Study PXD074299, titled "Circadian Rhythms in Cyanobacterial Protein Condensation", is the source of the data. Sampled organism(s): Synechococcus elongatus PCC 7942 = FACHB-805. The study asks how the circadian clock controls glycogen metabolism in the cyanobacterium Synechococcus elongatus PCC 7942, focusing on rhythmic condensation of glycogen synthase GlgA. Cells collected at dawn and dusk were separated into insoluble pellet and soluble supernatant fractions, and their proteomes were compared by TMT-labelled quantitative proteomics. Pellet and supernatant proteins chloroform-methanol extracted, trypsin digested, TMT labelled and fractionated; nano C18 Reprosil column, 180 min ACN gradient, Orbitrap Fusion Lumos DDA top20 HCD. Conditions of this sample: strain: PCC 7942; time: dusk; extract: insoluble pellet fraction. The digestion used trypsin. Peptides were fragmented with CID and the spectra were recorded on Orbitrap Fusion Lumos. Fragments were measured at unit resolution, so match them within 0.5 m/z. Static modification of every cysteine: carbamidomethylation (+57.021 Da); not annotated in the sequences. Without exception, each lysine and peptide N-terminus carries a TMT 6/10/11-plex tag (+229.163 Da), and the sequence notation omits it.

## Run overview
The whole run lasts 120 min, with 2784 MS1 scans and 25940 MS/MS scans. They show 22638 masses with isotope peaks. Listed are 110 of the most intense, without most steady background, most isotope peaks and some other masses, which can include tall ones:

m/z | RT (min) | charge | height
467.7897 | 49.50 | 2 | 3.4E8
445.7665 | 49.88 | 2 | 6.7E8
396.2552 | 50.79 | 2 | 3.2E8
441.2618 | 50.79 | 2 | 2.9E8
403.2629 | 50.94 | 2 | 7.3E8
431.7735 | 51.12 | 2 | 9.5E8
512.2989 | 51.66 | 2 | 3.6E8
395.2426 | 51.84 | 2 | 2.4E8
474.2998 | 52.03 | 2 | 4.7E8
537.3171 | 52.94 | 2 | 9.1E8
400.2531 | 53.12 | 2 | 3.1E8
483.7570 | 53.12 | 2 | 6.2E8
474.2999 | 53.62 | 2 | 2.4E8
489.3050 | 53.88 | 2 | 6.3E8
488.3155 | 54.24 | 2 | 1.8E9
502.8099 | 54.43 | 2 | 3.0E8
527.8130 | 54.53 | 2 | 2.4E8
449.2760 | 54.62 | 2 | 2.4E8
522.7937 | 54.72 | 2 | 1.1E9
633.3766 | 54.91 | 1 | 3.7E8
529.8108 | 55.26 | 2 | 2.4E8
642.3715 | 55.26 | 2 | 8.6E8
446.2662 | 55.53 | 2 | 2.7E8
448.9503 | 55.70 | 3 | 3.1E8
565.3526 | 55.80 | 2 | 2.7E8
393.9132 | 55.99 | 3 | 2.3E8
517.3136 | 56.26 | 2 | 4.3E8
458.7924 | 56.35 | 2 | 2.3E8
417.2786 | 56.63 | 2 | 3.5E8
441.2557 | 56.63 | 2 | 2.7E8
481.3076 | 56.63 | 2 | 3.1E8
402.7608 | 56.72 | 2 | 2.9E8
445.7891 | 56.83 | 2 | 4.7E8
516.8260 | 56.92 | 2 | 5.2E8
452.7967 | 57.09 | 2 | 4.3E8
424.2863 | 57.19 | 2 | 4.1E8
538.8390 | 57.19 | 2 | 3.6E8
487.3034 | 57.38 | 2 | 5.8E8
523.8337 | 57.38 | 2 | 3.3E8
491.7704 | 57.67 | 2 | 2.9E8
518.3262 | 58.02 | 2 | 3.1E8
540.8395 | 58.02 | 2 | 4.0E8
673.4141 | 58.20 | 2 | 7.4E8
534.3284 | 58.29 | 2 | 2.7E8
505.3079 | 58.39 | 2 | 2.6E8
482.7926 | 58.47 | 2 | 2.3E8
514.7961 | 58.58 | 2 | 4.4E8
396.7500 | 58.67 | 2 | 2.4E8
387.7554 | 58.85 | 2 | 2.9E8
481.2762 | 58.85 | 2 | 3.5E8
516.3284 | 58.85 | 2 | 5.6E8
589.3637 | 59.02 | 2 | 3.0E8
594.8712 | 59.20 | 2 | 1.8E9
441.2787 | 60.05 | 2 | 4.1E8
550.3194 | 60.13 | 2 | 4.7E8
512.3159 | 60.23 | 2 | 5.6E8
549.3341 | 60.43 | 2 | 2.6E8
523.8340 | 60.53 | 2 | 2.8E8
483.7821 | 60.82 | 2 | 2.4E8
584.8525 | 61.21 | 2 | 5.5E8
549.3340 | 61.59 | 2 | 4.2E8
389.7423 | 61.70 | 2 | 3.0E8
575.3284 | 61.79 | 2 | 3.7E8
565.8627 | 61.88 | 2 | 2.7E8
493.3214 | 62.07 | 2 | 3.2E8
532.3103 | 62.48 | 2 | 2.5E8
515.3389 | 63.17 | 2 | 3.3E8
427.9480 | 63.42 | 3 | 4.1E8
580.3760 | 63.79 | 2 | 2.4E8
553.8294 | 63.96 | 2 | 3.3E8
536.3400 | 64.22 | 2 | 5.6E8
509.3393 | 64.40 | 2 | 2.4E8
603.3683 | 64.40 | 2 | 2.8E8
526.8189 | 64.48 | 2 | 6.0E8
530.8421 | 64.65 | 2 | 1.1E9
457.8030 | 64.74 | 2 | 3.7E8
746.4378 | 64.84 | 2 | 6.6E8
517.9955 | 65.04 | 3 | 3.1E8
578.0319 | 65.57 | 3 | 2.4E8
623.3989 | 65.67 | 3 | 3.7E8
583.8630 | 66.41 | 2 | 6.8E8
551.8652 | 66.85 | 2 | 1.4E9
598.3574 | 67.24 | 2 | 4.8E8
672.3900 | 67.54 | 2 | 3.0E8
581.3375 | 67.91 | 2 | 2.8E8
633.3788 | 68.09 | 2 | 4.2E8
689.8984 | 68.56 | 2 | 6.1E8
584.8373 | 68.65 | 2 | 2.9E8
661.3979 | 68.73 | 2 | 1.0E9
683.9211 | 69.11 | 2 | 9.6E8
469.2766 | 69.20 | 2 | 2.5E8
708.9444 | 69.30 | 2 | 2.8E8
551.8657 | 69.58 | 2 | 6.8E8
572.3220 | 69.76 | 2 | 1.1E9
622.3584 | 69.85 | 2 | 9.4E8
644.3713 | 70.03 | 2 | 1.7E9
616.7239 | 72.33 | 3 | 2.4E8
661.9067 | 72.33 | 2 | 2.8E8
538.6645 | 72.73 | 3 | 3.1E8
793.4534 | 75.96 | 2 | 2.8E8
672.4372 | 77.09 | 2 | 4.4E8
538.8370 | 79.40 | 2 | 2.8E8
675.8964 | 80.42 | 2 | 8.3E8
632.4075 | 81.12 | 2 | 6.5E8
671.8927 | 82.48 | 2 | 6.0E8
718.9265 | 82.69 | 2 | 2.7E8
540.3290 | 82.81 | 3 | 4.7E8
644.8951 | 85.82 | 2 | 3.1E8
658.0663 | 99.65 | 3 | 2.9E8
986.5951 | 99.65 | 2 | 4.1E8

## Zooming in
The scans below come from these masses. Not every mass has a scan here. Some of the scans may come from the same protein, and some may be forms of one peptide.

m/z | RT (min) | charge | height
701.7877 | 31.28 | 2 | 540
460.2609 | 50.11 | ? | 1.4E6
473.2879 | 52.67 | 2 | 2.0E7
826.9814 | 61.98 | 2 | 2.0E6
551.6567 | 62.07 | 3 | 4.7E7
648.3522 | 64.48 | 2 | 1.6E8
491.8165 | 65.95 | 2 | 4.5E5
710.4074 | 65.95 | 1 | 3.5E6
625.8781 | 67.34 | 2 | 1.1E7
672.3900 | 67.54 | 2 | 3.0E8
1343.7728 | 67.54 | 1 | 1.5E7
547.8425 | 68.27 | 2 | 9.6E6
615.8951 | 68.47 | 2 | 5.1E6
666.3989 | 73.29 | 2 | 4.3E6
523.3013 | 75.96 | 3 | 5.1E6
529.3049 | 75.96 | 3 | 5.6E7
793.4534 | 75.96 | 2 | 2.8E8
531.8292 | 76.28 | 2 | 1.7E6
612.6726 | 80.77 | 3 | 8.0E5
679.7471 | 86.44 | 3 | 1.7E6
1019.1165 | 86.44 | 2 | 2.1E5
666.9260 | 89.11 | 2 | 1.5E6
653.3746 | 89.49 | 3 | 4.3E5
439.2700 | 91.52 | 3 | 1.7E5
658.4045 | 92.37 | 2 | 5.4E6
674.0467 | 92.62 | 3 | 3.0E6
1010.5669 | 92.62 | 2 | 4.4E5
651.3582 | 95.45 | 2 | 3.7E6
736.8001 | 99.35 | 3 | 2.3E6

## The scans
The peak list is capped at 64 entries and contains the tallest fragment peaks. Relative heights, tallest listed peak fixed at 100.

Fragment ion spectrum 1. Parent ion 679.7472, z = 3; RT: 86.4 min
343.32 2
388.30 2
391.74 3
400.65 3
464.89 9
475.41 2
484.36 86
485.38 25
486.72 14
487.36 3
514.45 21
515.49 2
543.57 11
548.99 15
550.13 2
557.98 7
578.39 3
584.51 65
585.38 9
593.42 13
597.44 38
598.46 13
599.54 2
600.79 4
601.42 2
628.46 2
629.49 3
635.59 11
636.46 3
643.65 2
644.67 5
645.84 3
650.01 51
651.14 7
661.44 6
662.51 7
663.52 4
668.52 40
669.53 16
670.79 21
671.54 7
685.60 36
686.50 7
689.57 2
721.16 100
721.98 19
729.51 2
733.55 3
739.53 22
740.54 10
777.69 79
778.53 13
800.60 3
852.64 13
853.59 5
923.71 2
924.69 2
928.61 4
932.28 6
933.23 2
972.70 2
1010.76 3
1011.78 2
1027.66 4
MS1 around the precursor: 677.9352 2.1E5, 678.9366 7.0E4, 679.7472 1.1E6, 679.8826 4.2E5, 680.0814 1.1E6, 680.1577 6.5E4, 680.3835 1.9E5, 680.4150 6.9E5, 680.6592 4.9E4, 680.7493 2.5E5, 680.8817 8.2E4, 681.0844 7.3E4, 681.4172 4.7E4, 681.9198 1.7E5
Top candidate: TPTVTAQVSAIAALPLVR
Conf.: 0.99
Not ruled out: none in contention
From: Bifunctional pantoate ligase/cytidylate kinase (panC/cmk, Q31P38)
Fragment assignments: 464.89 b7++, 484.36 y4, 485.38 y4 iso1, 514.45 b8++, 548.99 b9-H2O++, 557.98 b9++, 584.51 b10-H2O++, 593.42 b10++, 597.44 y5, 598.46 y5 iso1, 628.46 b4, 650.01 b11++, 668.52 y6, 669.53 y6 iso1, 685.60 b12++, 721.16 b13++, 729.51 b5, 739.53 y7, 740.54 y7 iso1, 777.69 b14++, 800.60 b6, 852.64 y8, 853.59 y8 iso1, 923.71 y9, 928.61 b7, 1010.76 y10, 1011.78 y10 iso1, 1027.66 b8

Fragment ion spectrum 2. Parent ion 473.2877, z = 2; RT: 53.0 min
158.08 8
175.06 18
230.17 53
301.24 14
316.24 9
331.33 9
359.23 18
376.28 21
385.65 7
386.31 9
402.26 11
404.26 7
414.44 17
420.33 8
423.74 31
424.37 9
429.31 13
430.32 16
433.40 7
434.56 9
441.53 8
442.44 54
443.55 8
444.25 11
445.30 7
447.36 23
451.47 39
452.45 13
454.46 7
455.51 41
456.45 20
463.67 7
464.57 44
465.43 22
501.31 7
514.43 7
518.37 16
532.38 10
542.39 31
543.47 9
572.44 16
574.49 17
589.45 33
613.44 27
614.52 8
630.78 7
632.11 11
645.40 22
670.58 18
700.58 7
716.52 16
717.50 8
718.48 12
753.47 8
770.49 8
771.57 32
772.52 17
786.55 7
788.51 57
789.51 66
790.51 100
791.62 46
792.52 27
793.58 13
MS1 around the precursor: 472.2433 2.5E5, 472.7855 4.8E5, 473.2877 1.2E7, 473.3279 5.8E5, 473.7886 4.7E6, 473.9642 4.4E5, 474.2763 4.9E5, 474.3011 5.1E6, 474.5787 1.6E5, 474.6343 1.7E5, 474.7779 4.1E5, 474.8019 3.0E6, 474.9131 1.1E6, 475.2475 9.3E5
Top candidate: ALQAGTR
Conf.: 0.99
Not ruled out: none in contention
From: Tryptophan synthase alpha chain (trpA, Q31R76)
Fragment assignments: 158.08 y1-NH3, 175.06 y1, 301.24 b1, 316.24 y3-NH3, 386.31 a2, 404.26 y4, 414.44 b2, 464.57 prec-H2O++, 532.38 y5, 542.39 b3, 543.47 b3 iso1, 613.44 b4, 614.52 b4 iso1, 645.40 y6, 670.58 b5, 753.47 b6-H2O, 771.57 b6, 772.52 b6 iso1

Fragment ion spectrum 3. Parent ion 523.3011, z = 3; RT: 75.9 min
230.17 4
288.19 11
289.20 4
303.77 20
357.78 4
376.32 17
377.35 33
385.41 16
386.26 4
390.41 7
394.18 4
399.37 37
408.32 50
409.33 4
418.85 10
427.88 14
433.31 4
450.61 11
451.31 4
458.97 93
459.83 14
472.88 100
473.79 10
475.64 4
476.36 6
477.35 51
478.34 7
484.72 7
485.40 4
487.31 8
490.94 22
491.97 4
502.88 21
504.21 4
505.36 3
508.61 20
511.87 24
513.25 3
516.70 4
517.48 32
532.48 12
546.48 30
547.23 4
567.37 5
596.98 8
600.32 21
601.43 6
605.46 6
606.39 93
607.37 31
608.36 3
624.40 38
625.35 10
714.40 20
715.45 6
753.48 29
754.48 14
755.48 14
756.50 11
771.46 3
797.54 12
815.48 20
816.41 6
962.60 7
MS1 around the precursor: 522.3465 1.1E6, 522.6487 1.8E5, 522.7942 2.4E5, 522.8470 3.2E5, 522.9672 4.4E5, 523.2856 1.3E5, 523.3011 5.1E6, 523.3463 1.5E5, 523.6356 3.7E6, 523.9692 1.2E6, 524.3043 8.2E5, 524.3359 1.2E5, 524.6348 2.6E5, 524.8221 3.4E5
Top candidate: ELQNT(-h2o)FFTK
Conf.: 0.50
Not ruled out: ELQNTFFT(-h2o)K (confidence 0.30); anything else (confidence 0.20)
The doubt is over which residue is modified.
From: Phycobilisome 7.8 kDa linker polypeptide, allophycocyanin-associated, core (apcC, P06114), if the peptide is right
Fragment assignments for the leading candidate: 357.78 b4++, 376.32 y1, 377.35 y4-H2O++, 399.37 b5++, 418.85 y5-H2O++, 427.88 y5++, 472.88 b6++, 477.35 y2, 478.34 y2 iso1, 484.72 y6++, 517.48 prec-H2O+++, 546.48 b7++, 600.32 b3, 601.43 b3 iso1, 605.46 y8++, 606.39 y3-H2O, 607.37 y3-H2O iso1, 624.40 y3, 625.35 y3 iso1, 714.40 b4, 715.45 b4 iso1, 753.48 y4-H2O, 754.48 y4-H2O iso1, 771.46 y4, 797.54 b5

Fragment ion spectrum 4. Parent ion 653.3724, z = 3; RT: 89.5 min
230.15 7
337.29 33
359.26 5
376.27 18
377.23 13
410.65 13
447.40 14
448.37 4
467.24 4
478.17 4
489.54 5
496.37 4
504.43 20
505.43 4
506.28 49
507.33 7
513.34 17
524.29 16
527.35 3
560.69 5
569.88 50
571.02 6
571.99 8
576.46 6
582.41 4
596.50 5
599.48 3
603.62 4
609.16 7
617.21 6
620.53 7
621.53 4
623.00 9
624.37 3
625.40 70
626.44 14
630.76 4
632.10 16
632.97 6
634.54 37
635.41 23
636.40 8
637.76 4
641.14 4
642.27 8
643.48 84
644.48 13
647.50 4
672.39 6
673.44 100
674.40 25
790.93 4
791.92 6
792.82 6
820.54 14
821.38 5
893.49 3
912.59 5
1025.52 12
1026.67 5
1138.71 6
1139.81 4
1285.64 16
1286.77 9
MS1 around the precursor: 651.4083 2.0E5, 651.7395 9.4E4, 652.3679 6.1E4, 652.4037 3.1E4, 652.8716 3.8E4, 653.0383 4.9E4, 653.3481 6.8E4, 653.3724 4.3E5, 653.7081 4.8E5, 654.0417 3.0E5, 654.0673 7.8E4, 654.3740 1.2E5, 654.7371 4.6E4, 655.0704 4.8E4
Top candidate: TFYLGTLLM(ox)PEAK
Conf.: 0.99
Not ruled out: none in contention
From: 15-cis-phytoene synthase (crtB, P37269)
Fragment assignments: 337.29 y4++, 359.26 y1-NH3, 376.27 y1, 410.65 y5++, 447.40 y2, 448.37 y2 iso1, 467.24 y6++, 478.17 b2, 504.43 b7-H2O++, 513.34 b7++, 524.29 y7++, 569.88 b8++, 576.46 y3, 634.54 b9-H2O++, 643.48 b9++, 647.50 prec-H2O+++, 673.44 y4, 674.40 y4 iso1, 791.92 b12++, 820.54 y5, 821.38 y5 iso1, 912.59 b6, 1025.52 b7, 1026.67 b7 iso1, 1138.71 b8, 1139.81 b8 iso1, 1285.64 b9, 1286.77 b9 iso1

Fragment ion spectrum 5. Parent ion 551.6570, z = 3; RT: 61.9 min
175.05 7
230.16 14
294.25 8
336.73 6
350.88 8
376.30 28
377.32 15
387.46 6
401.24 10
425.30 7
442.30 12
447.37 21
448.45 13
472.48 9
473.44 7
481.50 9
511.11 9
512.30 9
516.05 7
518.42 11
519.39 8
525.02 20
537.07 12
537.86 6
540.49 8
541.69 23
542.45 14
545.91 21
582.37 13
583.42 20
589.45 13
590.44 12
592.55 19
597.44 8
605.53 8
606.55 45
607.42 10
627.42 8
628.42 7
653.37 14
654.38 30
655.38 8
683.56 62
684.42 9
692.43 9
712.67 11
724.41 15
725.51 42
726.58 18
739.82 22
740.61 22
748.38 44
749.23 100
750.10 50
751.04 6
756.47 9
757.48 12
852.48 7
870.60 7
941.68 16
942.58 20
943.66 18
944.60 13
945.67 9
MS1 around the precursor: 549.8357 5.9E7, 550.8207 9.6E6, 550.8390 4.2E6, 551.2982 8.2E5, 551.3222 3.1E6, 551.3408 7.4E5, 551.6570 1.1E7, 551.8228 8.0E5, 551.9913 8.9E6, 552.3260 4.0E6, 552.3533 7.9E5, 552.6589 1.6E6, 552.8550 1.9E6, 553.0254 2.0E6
Top candidate: KLTCSYPGIR
Conf.: 0.99
Not ruled out: none in contention
From: Phosphoribulokinase (Synpcc7942_0977, Q31PL2)
Fragment assignments: 175.05 y1, 350.88 b2++, 401.24 b3++, 425.30 y4-NH3, 442.30 y4, 481.50 b4++, 516.05 b5-H2O++, 525.02 b5++ or y9-H2O++, 545.91 prec-H2O+++, 597.44 b6-H2O++, 605.53 y5, 606.55 b6++, 683.56 b8++, 692.43 y6, 739.82 b9++, 852.48 y7

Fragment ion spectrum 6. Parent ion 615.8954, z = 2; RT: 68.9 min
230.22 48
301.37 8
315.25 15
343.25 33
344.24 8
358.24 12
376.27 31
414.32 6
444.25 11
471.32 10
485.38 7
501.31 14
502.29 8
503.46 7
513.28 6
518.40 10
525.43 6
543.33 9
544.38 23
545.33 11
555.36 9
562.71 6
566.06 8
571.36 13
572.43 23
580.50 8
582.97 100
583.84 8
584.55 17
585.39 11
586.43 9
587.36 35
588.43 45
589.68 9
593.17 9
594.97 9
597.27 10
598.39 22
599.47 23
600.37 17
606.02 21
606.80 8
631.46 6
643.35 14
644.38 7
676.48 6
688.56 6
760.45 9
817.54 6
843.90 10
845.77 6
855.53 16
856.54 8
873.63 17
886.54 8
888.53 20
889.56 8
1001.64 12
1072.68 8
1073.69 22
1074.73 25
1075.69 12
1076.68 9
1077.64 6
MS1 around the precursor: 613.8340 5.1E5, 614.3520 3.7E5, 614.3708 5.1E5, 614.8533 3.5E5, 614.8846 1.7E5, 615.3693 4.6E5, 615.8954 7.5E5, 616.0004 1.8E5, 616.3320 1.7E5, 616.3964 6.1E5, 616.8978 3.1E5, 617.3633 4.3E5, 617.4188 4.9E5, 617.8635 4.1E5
Top candidate: QLGDVLK
Conf.: 0.90
Not ruled out: none in contention
From: THUMP domain-containing protein (syc0288_d, A0A0H3JZS7)
Fragment assignments: 343.25 y4-H2O++, 358.24 b1, 376.27 y1, 471.32 b2, 571.36 y3-NH3, 588.43 y3, 643.35 b4, 644.38 b4 iso1, 760.45 y5, 855.53 b6, 873.63 y6

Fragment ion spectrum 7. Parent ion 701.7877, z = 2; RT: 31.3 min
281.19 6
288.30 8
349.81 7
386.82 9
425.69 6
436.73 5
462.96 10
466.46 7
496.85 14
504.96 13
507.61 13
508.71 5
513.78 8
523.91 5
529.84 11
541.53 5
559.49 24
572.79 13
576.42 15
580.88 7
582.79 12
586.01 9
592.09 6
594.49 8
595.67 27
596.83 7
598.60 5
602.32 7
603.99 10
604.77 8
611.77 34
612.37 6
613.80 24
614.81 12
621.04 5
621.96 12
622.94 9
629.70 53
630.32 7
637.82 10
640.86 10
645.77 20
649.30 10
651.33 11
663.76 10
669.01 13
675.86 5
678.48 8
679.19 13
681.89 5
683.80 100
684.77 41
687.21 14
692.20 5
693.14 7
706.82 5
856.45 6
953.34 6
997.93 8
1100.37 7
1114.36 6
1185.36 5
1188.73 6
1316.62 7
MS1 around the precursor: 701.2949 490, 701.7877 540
Top candidate: not identified

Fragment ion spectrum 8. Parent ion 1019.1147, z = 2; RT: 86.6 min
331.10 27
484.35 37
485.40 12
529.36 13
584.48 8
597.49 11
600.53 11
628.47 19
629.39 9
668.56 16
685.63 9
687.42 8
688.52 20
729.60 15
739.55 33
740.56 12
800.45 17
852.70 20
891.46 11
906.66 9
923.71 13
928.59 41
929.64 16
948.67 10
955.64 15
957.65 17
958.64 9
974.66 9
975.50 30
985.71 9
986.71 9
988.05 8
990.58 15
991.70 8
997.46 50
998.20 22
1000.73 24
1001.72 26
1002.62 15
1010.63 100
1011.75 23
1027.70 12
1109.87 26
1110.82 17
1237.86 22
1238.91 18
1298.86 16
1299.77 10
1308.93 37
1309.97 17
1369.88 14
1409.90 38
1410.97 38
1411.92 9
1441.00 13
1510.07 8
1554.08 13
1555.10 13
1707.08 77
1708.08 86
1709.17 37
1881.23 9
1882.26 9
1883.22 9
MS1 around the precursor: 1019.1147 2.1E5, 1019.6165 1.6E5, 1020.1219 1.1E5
The same neutral mass as scan 1, at another charge and at about the same time. Shared peaks include scan 1's b7, b8, y4, y5, y6, y7, y8 and y9.
Top candidate: TPTVTAQVSAIAALPLVR
Conf.: 0.99
Not ruled out: none in contention
From: Bifunctional pantoate ligase/cytidylate kinase (panC/cmk, Q31P38)
Fragment assignments: 484.35 y4, 485.40 y4 iso1, 529.36 b3, 597.49 y5, 600.53 a4, 628.47 b4, 629.39 b4 iso1, 668.56 y6, 729.60 b5, 739.55 y7, 740.56 y7 iso1, 800.45 b6, 852.70 y8, 906.66 y9-NH3, 923.71 y9, 928.59 b7, 929.64 b7 iso1, 1027.70 b8, 1109.87 y11, 1110.82 y11 iso1, 1237.86 y12, 1238.91 y12 iso1, 1298.86 b11, 1299.77 b11 iso1, 1308.93 y13, 1309.97 y13 iso1, 1369.88 b12, 1409.90 y14, 1410.97 y14 iso1, 1441.00 b13, 1554.08 b14, 1555.10 b14 iso1, 1707.08 y17, 1708.08 y17 iso1

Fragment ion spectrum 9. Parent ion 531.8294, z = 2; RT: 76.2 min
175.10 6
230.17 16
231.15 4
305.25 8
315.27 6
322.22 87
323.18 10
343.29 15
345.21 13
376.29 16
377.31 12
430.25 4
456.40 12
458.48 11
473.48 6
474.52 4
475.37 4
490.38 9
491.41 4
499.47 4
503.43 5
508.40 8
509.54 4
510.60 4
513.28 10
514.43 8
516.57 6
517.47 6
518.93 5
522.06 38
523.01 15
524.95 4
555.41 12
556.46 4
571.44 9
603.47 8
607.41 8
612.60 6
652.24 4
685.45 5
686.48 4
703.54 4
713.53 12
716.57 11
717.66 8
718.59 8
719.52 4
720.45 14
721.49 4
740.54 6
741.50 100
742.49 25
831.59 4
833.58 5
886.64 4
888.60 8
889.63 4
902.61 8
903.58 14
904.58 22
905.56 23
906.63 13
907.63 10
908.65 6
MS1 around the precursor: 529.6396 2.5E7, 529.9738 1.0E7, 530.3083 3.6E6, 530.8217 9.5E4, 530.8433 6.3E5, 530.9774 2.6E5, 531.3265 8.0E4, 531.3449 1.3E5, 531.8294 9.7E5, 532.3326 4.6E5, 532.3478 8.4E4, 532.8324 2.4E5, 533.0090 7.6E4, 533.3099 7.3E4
Top candidate: LLVGEFR
Conf.: 0.99
Not ruled out: none in contention
From: SPOR domain-containing protein (Synpcc7942_0795, Q31Q42)
Fragment assignments: 175.10 y1, 305.25 y2-NH3, 315.27 a1, 322.22 y2, 343.29 b1, 456.40 b2, 508.40 y4, 509.54 y4 iso1, 555.41 b3, 556.46 b3 iso1, 607.41 y5, 612.60 b4, 713.53 a5, 720.45 y6, 721.49 y6 iso1, 741.50 b5, 742.49 b5 iso1, 888.60 b6, 889.63 b6 iso1

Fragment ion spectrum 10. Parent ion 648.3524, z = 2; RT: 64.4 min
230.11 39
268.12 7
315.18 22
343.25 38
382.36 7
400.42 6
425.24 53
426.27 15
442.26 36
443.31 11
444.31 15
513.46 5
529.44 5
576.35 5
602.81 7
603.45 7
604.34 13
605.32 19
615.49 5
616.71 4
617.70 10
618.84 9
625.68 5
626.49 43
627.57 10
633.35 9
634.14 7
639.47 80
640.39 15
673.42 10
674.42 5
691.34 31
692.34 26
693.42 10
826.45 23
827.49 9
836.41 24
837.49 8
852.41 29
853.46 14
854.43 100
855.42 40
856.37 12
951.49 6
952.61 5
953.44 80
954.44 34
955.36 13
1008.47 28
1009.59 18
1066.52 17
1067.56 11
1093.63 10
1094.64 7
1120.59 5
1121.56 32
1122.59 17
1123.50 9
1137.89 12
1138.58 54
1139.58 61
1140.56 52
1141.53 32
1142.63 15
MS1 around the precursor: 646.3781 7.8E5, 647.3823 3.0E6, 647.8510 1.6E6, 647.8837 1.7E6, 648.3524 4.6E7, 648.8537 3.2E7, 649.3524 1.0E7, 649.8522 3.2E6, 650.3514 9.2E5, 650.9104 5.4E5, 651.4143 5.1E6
Relative to scan 5, this peptide measures about 357.26 Da lighter. Shared peaks include that scan's y4, y5, y6 and y7.
Top candidate: LTCSYPGIR
Conf.: 0.99
Not ruled out: none in contention
From: Phosphoribulokinase (Synpcc7942_0977, Q31PL2)
Fragment assignments: 315.18 a1, 343.25 b1, 425.24 y4-NH3, 442.26 y4, 443.31 y4 iso1, 444.31 b2, 576.35 a3, 604.34 b3, 605.32 y5, 639.47 prec-H2O++, 673.42 b4-H2O, 691.34 b4, 692.34 y6, 693.42 y6 iso1, 826.45 a5, 836.41 b5-H2O, 837.49 b5-H2O iso1, 852.41 y7, 853.46 y7 iso1, 854.43 b5, 855.42 b5 iso1, 951.49 b6, 953.44 y8, 954.44 y8 iso1, 1008.47 b7, 1009.59 b7 iso1, 1121.56 b8, 1122.59 b8 iso1

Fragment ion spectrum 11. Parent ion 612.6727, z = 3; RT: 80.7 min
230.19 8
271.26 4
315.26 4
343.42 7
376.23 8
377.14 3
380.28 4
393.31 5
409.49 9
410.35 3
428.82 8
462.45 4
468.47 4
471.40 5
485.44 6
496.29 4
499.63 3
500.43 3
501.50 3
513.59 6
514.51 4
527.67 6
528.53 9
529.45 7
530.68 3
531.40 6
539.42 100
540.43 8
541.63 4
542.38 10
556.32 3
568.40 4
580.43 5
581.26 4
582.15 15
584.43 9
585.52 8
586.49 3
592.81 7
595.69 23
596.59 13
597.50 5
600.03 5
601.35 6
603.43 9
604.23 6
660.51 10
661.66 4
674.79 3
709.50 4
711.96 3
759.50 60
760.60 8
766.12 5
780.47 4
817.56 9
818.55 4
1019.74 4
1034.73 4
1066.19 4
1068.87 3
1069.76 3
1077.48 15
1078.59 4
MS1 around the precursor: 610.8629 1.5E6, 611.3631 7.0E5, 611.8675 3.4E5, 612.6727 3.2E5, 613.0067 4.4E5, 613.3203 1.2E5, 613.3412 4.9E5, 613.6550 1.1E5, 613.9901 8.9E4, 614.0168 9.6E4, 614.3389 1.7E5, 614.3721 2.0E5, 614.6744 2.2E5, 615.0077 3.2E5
Top candidate: LGFIVPYPQQAAM(ox)R
Conf.: 0.90
Not ruled out: none in contention
From: Uncharacterized protein (Synpcc7942_0233, Q31RQ4)
Fragment assignments: 315.26 a1, 343.42 b1, 376.23 y3-NH3, 393.31 y3, 409.49 y7++, 539.42 y9++, 660.51 b4, 661.66 b4 iso1, 759.50 b5, 760.60 b5 iso1, 817.56 y7, 818.55 y7 iso1, 1019.74 b7, 1077.48 y9, 1078.59 y9 iso1

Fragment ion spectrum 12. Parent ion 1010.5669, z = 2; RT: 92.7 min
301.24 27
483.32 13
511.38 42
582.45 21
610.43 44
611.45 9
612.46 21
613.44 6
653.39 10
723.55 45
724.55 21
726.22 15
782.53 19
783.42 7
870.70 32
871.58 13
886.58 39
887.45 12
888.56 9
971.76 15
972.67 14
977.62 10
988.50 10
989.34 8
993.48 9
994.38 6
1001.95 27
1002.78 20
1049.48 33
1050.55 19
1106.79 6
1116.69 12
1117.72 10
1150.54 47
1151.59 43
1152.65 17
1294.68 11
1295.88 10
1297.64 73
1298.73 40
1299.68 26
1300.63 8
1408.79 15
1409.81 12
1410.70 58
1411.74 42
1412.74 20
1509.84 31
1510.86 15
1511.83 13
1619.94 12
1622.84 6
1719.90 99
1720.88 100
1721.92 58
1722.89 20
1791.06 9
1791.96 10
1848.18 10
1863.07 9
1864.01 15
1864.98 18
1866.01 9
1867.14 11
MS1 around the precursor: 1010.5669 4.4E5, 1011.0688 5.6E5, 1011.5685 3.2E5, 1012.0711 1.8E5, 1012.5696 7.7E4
Top candidate: APIVLFTYCNPILNR
Conf.: 0.99
Not ruled out: none in contention
From: Tryptophan synthase alpha chain (trpA, Q31R76)
Fragment assignments: 301.24 b1, 483.32 a3, 511.38 b3, 582.45 a4, 610.43 b4, 611.45 b4 iso1, 612.46 y5, 613.44 y5 iso1, 723.55 b5, 724.55 b5 iso1, 870.70 b6, 871.58 b6 iso1, 886.58 y7, 887.45 y7 iso1, 971.76 b7, 1049.48 y8, 1050.55 y8 iso1, 1106.79 a8, 1116.69 b8-H2O, 1117.72 b8-H2O iso1, 1150.54 y9, 1151.59 y9 iso1, 1294.68 b9, 1297.64 y10, 1298.73 y10 iso1, 1408.79 b10, 1409.81 b10 iso1, 1410.70 y11, 1411.74 y11 iso1, 1509.84 y12, 1510.86 y12 iso1, 1622.84 y13, 1719.90 y14, 1720.88 y14 iso1

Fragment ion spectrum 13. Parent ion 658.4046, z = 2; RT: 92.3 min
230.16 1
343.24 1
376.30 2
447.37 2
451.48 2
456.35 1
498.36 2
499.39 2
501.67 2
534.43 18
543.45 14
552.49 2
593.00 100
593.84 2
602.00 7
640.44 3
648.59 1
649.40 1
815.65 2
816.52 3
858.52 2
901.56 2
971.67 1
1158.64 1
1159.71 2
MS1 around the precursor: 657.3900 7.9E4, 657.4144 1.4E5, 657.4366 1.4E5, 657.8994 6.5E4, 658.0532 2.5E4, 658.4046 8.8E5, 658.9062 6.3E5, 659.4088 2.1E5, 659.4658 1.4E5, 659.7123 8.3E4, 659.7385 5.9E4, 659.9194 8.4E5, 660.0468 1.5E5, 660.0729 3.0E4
Top candidate: ELIAAMLAVR
Conf.: 0.60
Not ruled out: anything else (confidence 0.40)
From: UDP-N-acetylmuramoyl-tripeptide--D-alanyl-D-alanine ligase (murF, Q31M48), if the peptide is right
Fragment assignments: 858.52 b6, 971.67 b7

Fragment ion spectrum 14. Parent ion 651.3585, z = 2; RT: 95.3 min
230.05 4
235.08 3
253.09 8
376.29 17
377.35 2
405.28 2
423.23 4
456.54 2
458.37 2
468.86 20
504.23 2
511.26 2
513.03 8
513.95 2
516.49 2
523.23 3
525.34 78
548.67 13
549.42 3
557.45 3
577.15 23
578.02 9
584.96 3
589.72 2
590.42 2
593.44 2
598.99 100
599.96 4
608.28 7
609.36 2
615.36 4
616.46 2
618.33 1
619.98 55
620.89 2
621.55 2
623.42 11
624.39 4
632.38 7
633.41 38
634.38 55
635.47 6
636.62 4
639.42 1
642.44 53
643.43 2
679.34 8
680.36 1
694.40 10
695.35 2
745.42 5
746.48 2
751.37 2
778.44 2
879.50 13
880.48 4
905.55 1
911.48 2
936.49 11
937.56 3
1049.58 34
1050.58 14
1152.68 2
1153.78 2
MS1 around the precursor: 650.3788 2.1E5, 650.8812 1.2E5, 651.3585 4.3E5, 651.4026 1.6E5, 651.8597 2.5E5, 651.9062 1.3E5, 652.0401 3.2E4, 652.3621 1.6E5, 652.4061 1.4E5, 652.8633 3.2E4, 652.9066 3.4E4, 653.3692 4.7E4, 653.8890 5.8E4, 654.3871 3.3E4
Top candidate: FFVAGQGLFS
Conf.: 0.99
Not ruled out: none in contention
From: Acireductone dioxygenase (mtnD, Q31QM9)
Fragment assignments: 235.08 y2-H2O, 253.09 y2, 405.28 y4-H2O, 423.23 y4, 608.28 y6, 609.36 y6 iso1, 623.42 b3, 624.39 b3 iso1, 642.44 prec-H2O++, 679.34 y7, 680.36 y7 iso1, 694.40 b4, 695.35 b4 iso1, 751.37 b5, 879.50 b6, 880.48 b6 iso1, 936.49 b7, 937.56 b7 iso1, 1049.58 b8, 1050.58 b8 iso1

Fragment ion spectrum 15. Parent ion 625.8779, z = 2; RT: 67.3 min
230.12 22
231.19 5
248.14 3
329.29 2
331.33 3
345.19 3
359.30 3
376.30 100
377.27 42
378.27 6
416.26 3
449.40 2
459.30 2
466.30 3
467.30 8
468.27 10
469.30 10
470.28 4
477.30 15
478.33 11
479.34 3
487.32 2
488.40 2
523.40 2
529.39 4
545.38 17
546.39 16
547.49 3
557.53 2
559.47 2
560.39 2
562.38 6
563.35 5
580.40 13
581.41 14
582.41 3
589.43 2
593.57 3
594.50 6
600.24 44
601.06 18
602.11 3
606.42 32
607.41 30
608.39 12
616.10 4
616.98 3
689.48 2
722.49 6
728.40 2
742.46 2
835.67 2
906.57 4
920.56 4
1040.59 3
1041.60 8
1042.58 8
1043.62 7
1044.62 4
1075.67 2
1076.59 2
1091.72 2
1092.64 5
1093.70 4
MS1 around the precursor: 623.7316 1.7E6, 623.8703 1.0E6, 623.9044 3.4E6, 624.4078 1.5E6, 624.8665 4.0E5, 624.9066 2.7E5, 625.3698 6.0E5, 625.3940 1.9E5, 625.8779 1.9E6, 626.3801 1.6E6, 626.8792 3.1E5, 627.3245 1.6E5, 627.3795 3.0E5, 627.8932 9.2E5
Top candidate: DAIAQFK
Conf.: 0.99
Not ruled out: none in contention
From: Uncharacterized AAA domain-containing protein ycf46 (Synpcc7942_0417, Q31R70)
Fragment assignments: 345.19 b1, 359.30 y1-NH3, 376.30 y1, 416.26 b2, 523.40 y2, 529.39 b3, 600.24 b4, 601.06 b4 iso1, 722.49 y4, 728.40 b5, 906.57 y6

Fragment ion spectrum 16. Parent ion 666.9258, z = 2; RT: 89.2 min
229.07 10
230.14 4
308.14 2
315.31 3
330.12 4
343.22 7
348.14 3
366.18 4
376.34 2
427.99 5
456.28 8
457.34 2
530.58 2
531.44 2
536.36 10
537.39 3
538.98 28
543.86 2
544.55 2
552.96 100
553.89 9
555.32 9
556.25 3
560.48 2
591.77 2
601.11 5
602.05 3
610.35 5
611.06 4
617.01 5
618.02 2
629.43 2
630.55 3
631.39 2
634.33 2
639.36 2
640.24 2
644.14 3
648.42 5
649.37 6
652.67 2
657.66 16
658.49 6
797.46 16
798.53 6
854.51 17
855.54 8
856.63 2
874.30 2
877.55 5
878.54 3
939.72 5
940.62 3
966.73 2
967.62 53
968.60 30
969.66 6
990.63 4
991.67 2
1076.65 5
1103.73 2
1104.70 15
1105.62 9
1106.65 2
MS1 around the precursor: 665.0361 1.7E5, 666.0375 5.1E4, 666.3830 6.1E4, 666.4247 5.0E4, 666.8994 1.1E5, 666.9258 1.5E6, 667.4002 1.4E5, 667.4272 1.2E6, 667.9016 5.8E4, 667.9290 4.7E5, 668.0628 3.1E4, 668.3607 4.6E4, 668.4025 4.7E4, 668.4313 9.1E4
Top candidate: IIVIEGLHPL
Conf.: 0.99
Not ruled out: none in contention
From: Phosphoribulokinase (Synpcc7942_0977, Q31PL2)
Fragment assignments: 229.07 y2, 315.31 a1, 343.22 b1, 348.14 y3-H2O, 366.18 y3, 456.28 b2, 457.34 b2 iso1, 536.36 y5, 552.96 b8++, 555.32 b3, 556.25 b3 iso1, 657.66 prec-H2O++, 797.46 b5, 798.53 b5 iso1, 854.51 b6, 855.54 b6 iso1, 877.55 y8, 967.62 b7, 968.60 b7 iso1, 990.63 y9, 991.67 y9 iso1, 1076.65 a8, 1104.70 b8, 1105.62 b8 iso1

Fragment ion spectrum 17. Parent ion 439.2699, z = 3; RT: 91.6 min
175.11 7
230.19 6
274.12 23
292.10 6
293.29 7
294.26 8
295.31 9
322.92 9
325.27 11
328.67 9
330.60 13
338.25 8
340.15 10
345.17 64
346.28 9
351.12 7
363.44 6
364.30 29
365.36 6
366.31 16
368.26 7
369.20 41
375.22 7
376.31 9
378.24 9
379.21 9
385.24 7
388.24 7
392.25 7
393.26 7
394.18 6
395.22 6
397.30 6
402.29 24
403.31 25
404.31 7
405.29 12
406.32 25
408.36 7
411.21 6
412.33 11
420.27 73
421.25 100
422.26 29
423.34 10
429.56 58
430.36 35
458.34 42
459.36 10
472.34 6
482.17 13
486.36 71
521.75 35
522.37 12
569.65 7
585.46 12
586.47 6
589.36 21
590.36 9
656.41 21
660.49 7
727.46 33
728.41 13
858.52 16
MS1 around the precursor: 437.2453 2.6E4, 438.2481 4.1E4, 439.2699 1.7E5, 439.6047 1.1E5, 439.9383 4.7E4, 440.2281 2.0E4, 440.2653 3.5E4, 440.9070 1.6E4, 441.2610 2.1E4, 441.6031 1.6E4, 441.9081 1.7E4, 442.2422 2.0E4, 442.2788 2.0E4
Top candidate: ELIAAMLAVR
Conf.: 0.99
Not ruled out: none in contention
From: UDP-N-acetylmuramoyl-tripeptide--D-alanyl-D-alanine ligase (murF, Q31M48)
Fragment assignments: 175.11 y1, 274.12 y2, 295.31 y5++, 330.60 y6++, 345.17 y3, 364.30 b5++, 366.31 y7++, 429.56 b6++, 458.34 y4, 459.36 y4 iso1, 472.34 b2, 486.36 b7++, 521.75 b8++, 585.46 b3, 586.47 b3 iso1, 589.36 y5, 590.36 y5 iso1, 656.41 b4, 660.49 y6, 727.46 b5, 728.41 b5 iso1, 858.52 b6

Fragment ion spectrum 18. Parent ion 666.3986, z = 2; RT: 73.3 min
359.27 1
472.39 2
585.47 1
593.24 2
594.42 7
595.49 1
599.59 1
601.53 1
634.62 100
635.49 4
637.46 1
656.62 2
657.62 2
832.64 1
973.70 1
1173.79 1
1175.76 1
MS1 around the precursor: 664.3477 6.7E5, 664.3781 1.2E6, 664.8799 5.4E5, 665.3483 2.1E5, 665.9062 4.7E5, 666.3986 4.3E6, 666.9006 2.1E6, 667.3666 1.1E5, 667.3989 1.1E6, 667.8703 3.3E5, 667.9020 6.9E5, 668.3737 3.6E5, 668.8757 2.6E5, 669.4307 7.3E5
Against scan 17, this peptide measures about 15.99 Da heavier. Recurring here: scan 17's b2, b3 and b4.
Top candidate: ELIAAM(ox)LAVR
Conf.: 0.90
Not ruled out: none in contention
From: UDP-N-acetylmuramoyl-tripeptide--D-alanyl-D-alanine ligase (murF, Q31M48)
Fragment assignments: 359.27 b1, 472.39 b2, 585.47 b3, 656.62 b4, 657.62 prec-H2O++

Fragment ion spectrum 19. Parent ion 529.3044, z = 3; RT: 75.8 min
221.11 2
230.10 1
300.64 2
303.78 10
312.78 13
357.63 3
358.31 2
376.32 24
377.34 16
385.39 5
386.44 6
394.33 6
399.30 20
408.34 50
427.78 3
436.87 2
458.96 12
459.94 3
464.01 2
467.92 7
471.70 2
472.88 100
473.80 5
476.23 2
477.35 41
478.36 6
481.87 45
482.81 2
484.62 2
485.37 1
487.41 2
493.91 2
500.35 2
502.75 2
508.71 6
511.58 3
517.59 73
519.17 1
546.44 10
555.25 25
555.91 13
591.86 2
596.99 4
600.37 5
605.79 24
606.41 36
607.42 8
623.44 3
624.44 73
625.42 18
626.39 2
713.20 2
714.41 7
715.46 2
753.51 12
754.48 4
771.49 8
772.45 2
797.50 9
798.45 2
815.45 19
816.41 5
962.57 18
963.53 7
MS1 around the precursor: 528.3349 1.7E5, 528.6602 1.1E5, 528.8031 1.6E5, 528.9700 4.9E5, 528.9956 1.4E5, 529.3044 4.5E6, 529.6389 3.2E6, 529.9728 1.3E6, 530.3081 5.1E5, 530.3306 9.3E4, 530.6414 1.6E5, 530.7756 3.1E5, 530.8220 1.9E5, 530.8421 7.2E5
Top candidate: ELQNTFFTK
Conf.: 0.99
Not ruled out: none in contention
From: Phycobilisome 7.8 kDa linker polypeptide, allophycocyanin-associated, core (apcC, P06114)
Fragment assignments: 312.78 y3++, 376.32 y1, 386.44 y4++, 399.30 b5-H2O++, 408.34 b5++, 427.78 y5-H2O++, 436.87 y5++, 472.88 b6-H2O++, 477.35 y2, 478.36 y2 iso1, 481.87 b6++, 546.44 b7-H2O++, 555.25 b7++, 596.99 b8-H2O++, 600.37 b3, 624.44 y3, 625.42 y3 iso1, 714.41 b4, 715.46 b4 iso1, 753.51 y4-H2O, 771.49 y4, 772.45 y4 iso1, 797.50 b5-H2O, 815.45 b5, 816.41 b5 iso1, 962.57 b6, 963.53 b6 iso1

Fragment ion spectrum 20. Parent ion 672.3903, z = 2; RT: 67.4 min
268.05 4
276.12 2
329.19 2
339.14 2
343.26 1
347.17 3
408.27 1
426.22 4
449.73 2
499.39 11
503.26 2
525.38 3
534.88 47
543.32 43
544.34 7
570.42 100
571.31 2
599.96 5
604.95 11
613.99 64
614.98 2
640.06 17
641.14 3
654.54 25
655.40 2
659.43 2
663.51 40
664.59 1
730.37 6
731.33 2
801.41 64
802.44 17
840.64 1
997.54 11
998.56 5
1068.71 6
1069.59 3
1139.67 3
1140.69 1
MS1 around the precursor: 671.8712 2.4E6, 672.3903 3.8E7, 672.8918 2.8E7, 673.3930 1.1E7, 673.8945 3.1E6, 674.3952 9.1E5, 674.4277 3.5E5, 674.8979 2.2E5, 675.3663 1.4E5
Top candidate: LTSQAAPVAASV
Conf.: 0.99
Not ruled out: none in contention
From: Phosphoribulokinase (Synpcc7942_0977, Q31PL2)
Fragment assignments: 276.12 y3, 329.19 y4-H2O, 343.26 b1, 347.17 y4, 426.22 b2-H2O, 503.26 a3, 525.38 y6-H2O, 543.32 y6, 544.34 y6 iso1, 659.43 b4, 663.51 prec-H2O++, 730.37 b5, 731.33 b5 iso1, 801.41 b6, 802.44 b6 iso1, 997.54 b8, 998.56 b8 iso1, 1068.71 b9, 1069.59 b9 iso1, 1139.67 b10, 1140.69 b10 iso1

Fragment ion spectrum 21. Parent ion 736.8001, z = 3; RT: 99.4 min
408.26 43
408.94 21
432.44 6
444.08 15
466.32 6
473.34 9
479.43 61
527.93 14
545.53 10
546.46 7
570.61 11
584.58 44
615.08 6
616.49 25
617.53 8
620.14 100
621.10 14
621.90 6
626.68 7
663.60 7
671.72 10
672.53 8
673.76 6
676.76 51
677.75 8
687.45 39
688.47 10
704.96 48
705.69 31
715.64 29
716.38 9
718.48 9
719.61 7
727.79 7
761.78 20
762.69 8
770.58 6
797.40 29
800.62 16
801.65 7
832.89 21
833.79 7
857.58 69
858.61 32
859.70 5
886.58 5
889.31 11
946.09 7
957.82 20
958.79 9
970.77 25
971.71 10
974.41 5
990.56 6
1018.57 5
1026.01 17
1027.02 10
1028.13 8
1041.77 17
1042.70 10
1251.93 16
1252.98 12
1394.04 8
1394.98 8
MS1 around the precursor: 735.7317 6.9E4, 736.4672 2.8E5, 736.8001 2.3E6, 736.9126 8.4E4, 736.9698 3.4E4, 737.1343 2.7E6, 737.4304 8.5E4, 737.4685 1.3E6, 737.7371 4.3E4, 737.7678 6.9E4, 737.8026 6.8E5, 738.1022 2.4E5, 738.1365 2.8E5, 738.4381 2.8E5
Top candidate: LKDAAPLAIGLAALLGSR
Conf.: 0.99
Not ruled out: none in contention
From: Peptidase M50 domain-containing protein (Synpcc7942_2576, Q31K13)
Fragment assignments: 408.26 b3++, 432.44 y4, 444.08 b4++, 479.43 b5++, 527.93 b6++, 545.53 y5, 584.58 b7++, 616.49 y6, 620.14 b8++, 626.68 y13++, 676.76 b9++, 687.45 y7, 688.47 y7 iso1, 704.96 b10++, 761.78 b11++, 797.40 b12++, 800.62 y8, 801.65 y8 iso1, 832.89 b13++, 857.58 y9, 858.61 y9 iso1, 886.58 b4, 889.31 b14++, 957.82 b5, 958.79 b5 iso1, 970.77 y10, 971.71 y10 iso1, 974.41 b16++, 1041.77 y11, 1042.70 y11 iso1, 1251.93 y13, 1252.98 y13 iso1, 1394.04 y15, 1394.98 y15 iso1

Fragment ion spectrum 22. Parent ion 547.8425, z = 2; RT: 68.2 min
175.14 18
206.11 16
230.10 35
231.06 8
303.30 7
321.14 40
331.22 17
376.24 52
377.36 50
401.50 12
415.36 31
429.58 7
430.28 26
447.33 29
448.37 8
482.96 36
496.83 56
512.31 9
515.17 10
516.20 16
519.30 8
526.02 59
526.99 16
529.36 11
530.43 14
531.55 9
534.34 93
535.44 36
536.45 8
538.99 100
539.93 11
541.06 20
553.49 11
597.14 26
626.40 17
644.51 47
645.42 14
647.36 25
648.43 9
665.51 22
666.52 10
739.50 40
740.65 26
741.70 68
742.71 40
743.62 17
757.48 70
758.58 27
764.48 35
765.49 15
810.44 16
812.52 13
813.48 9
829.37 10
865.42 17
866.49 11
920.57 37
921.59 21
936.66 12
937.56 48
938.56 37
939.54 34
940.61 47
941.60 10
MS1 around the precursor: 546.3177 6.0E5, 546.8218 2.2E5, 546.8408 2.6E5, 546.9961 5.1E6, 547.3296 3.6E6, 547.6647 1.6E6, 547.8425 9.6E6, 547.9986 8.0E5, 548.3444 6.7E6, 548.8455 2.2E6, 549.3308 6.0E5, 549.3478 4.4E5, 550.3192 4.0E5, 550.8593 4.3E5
Top candidate: TVLTIYR
Conf.: 0.98
Not ruled out: none in contention
From: Acireductone dioxygenase (mtnD, Q31QM9)
Fragment assignments: 175.14 y1, 303.30 a1, 331.22 b1, 430.28 b2, 538.99 prec-H2O++, 626.40 b4-H2O, 644.51 b4, 645.42 b4 iso1, 647.36 y5-H2O, 648.43 y5-H2O iso1, 665.51 y5, 666.52 y5 iso1, 739.50 b5-H2O, 757.48 b5, 758.58 b5 iso1, 764.48 y6, 765.49 y6 iso1, 920.57 b6, 921.59 b6 iso1

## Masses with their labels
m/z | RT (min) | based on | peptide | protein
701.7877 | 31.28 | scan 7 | unknown | -
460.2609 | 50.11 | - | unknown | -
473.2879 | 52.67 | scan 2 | ALQAGTR | trpA
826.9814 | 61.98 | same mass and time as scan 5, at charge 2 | KLTCSYPGIR | Phosphoribulokinase (Q31PL2)
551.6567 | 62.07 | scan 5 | KLTCSYPGIR | Phosphoribulokinase (Q31PL2)
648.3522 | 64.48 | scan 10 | LTCSYPGIR | Phosphoribulokinase (Q31PL2)
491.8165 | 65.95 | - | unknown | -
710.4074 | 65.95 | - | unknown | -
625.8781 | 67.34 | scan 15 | DAIAQFK | Uncharacterized AAA domain-containing protein ycf46 (Q31R70)
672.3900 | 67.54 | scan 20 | LTSQAAPVAASV | Phosphoribulokinase (Q31PL2)
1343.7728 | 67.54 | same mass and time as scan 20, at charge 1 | LTSQAAPVAASV | Phosphoribulokinase (Q31PL2)
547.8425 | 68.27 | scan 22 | TVLTIYR | mtnD
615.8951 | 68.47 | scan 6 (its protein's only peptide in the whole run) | QLGDVLK | THUMP domain-containing protein (A0A0H3JZS7) (rests on one peptide)
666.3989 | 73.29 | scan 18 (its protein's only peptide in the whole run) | ELIAAM(ox)LAVR | murF (rests on one peptide)
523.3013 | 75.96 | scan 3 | ELQNT(-h2o)FFTK (uncertain) | apcC, if the peptide is right
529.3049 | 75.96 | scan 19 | ELQNTFFTK | apcC
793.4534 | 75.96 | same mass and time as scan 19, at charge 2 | ELQNTFFTK | apcC
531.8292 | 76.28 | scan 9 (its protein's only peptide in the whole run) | LLVGEFR | SPOR domain-containing protein (Q31Q42) (rests on one peptide)
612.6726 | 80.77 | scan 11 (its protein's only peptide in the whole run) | LGFIVPYPQQAAM(ox)R | Uncharacterized protein (Q31RQ4) (rests on one peptide)
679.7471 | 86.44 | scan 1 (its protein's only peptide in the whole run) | TPTVTAQVSAIAALPLVR | panC/cmk (rests on one peptide)
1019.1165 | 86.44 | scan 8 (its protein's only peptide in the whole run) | TPTVTAQVSAIAALPLVR | panC/cmk (rests on one peptide)
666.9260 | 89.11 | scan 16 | IIVIEGLHPL | Phosphoribulokinase (Q31PL2)
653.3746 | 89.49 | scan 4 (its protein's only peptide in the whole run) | TFYLGTLLM(ox)PEAK | crtB (rests on one peptide)
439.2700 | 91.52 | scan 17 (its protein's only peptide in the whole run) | ELIAAMLAVR | murF (rests on one peptide)
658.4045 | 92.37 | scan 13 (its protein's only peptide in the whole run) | ELIAAMLAVR (uncertain) | murF, if the peptide is right (rests on one peptide)
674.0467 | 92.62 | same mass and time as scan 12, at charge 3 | APIVLFTYCNPILNR | trpA
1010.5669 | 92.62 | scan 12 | APIVLFTYCNPILNR | trpA
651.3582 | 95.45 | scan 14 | FFVAGQGLFS | mtnD
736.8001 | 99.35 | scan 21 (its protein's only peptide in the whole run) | LKDAAPLAIGLAALLGSR | Peptidase M50 domain-containing protein (Q31K13) (rests on one peptide)

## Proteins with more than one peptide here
- Scans 2 and 12: 2 peptides of Tryptophan synthase alpha chain (trpA, Q31R76). These scans cover residues 71-77 and 94-108 of its 266 residues.
- Scans 5, 10, 16 and 20: 4 peptides of Phosphoribulokinase (Synpcc7942_0977, Q31PL2). These scans cover residues 106-115, 232-241 and 322-333 of its 333 residues.
- Scans 14 and 22: 2 peptides of Acireductone dioxygenase (mtnD, Q31QM9). These scans cover residues 2-8 and 106-115 of its 198 residues.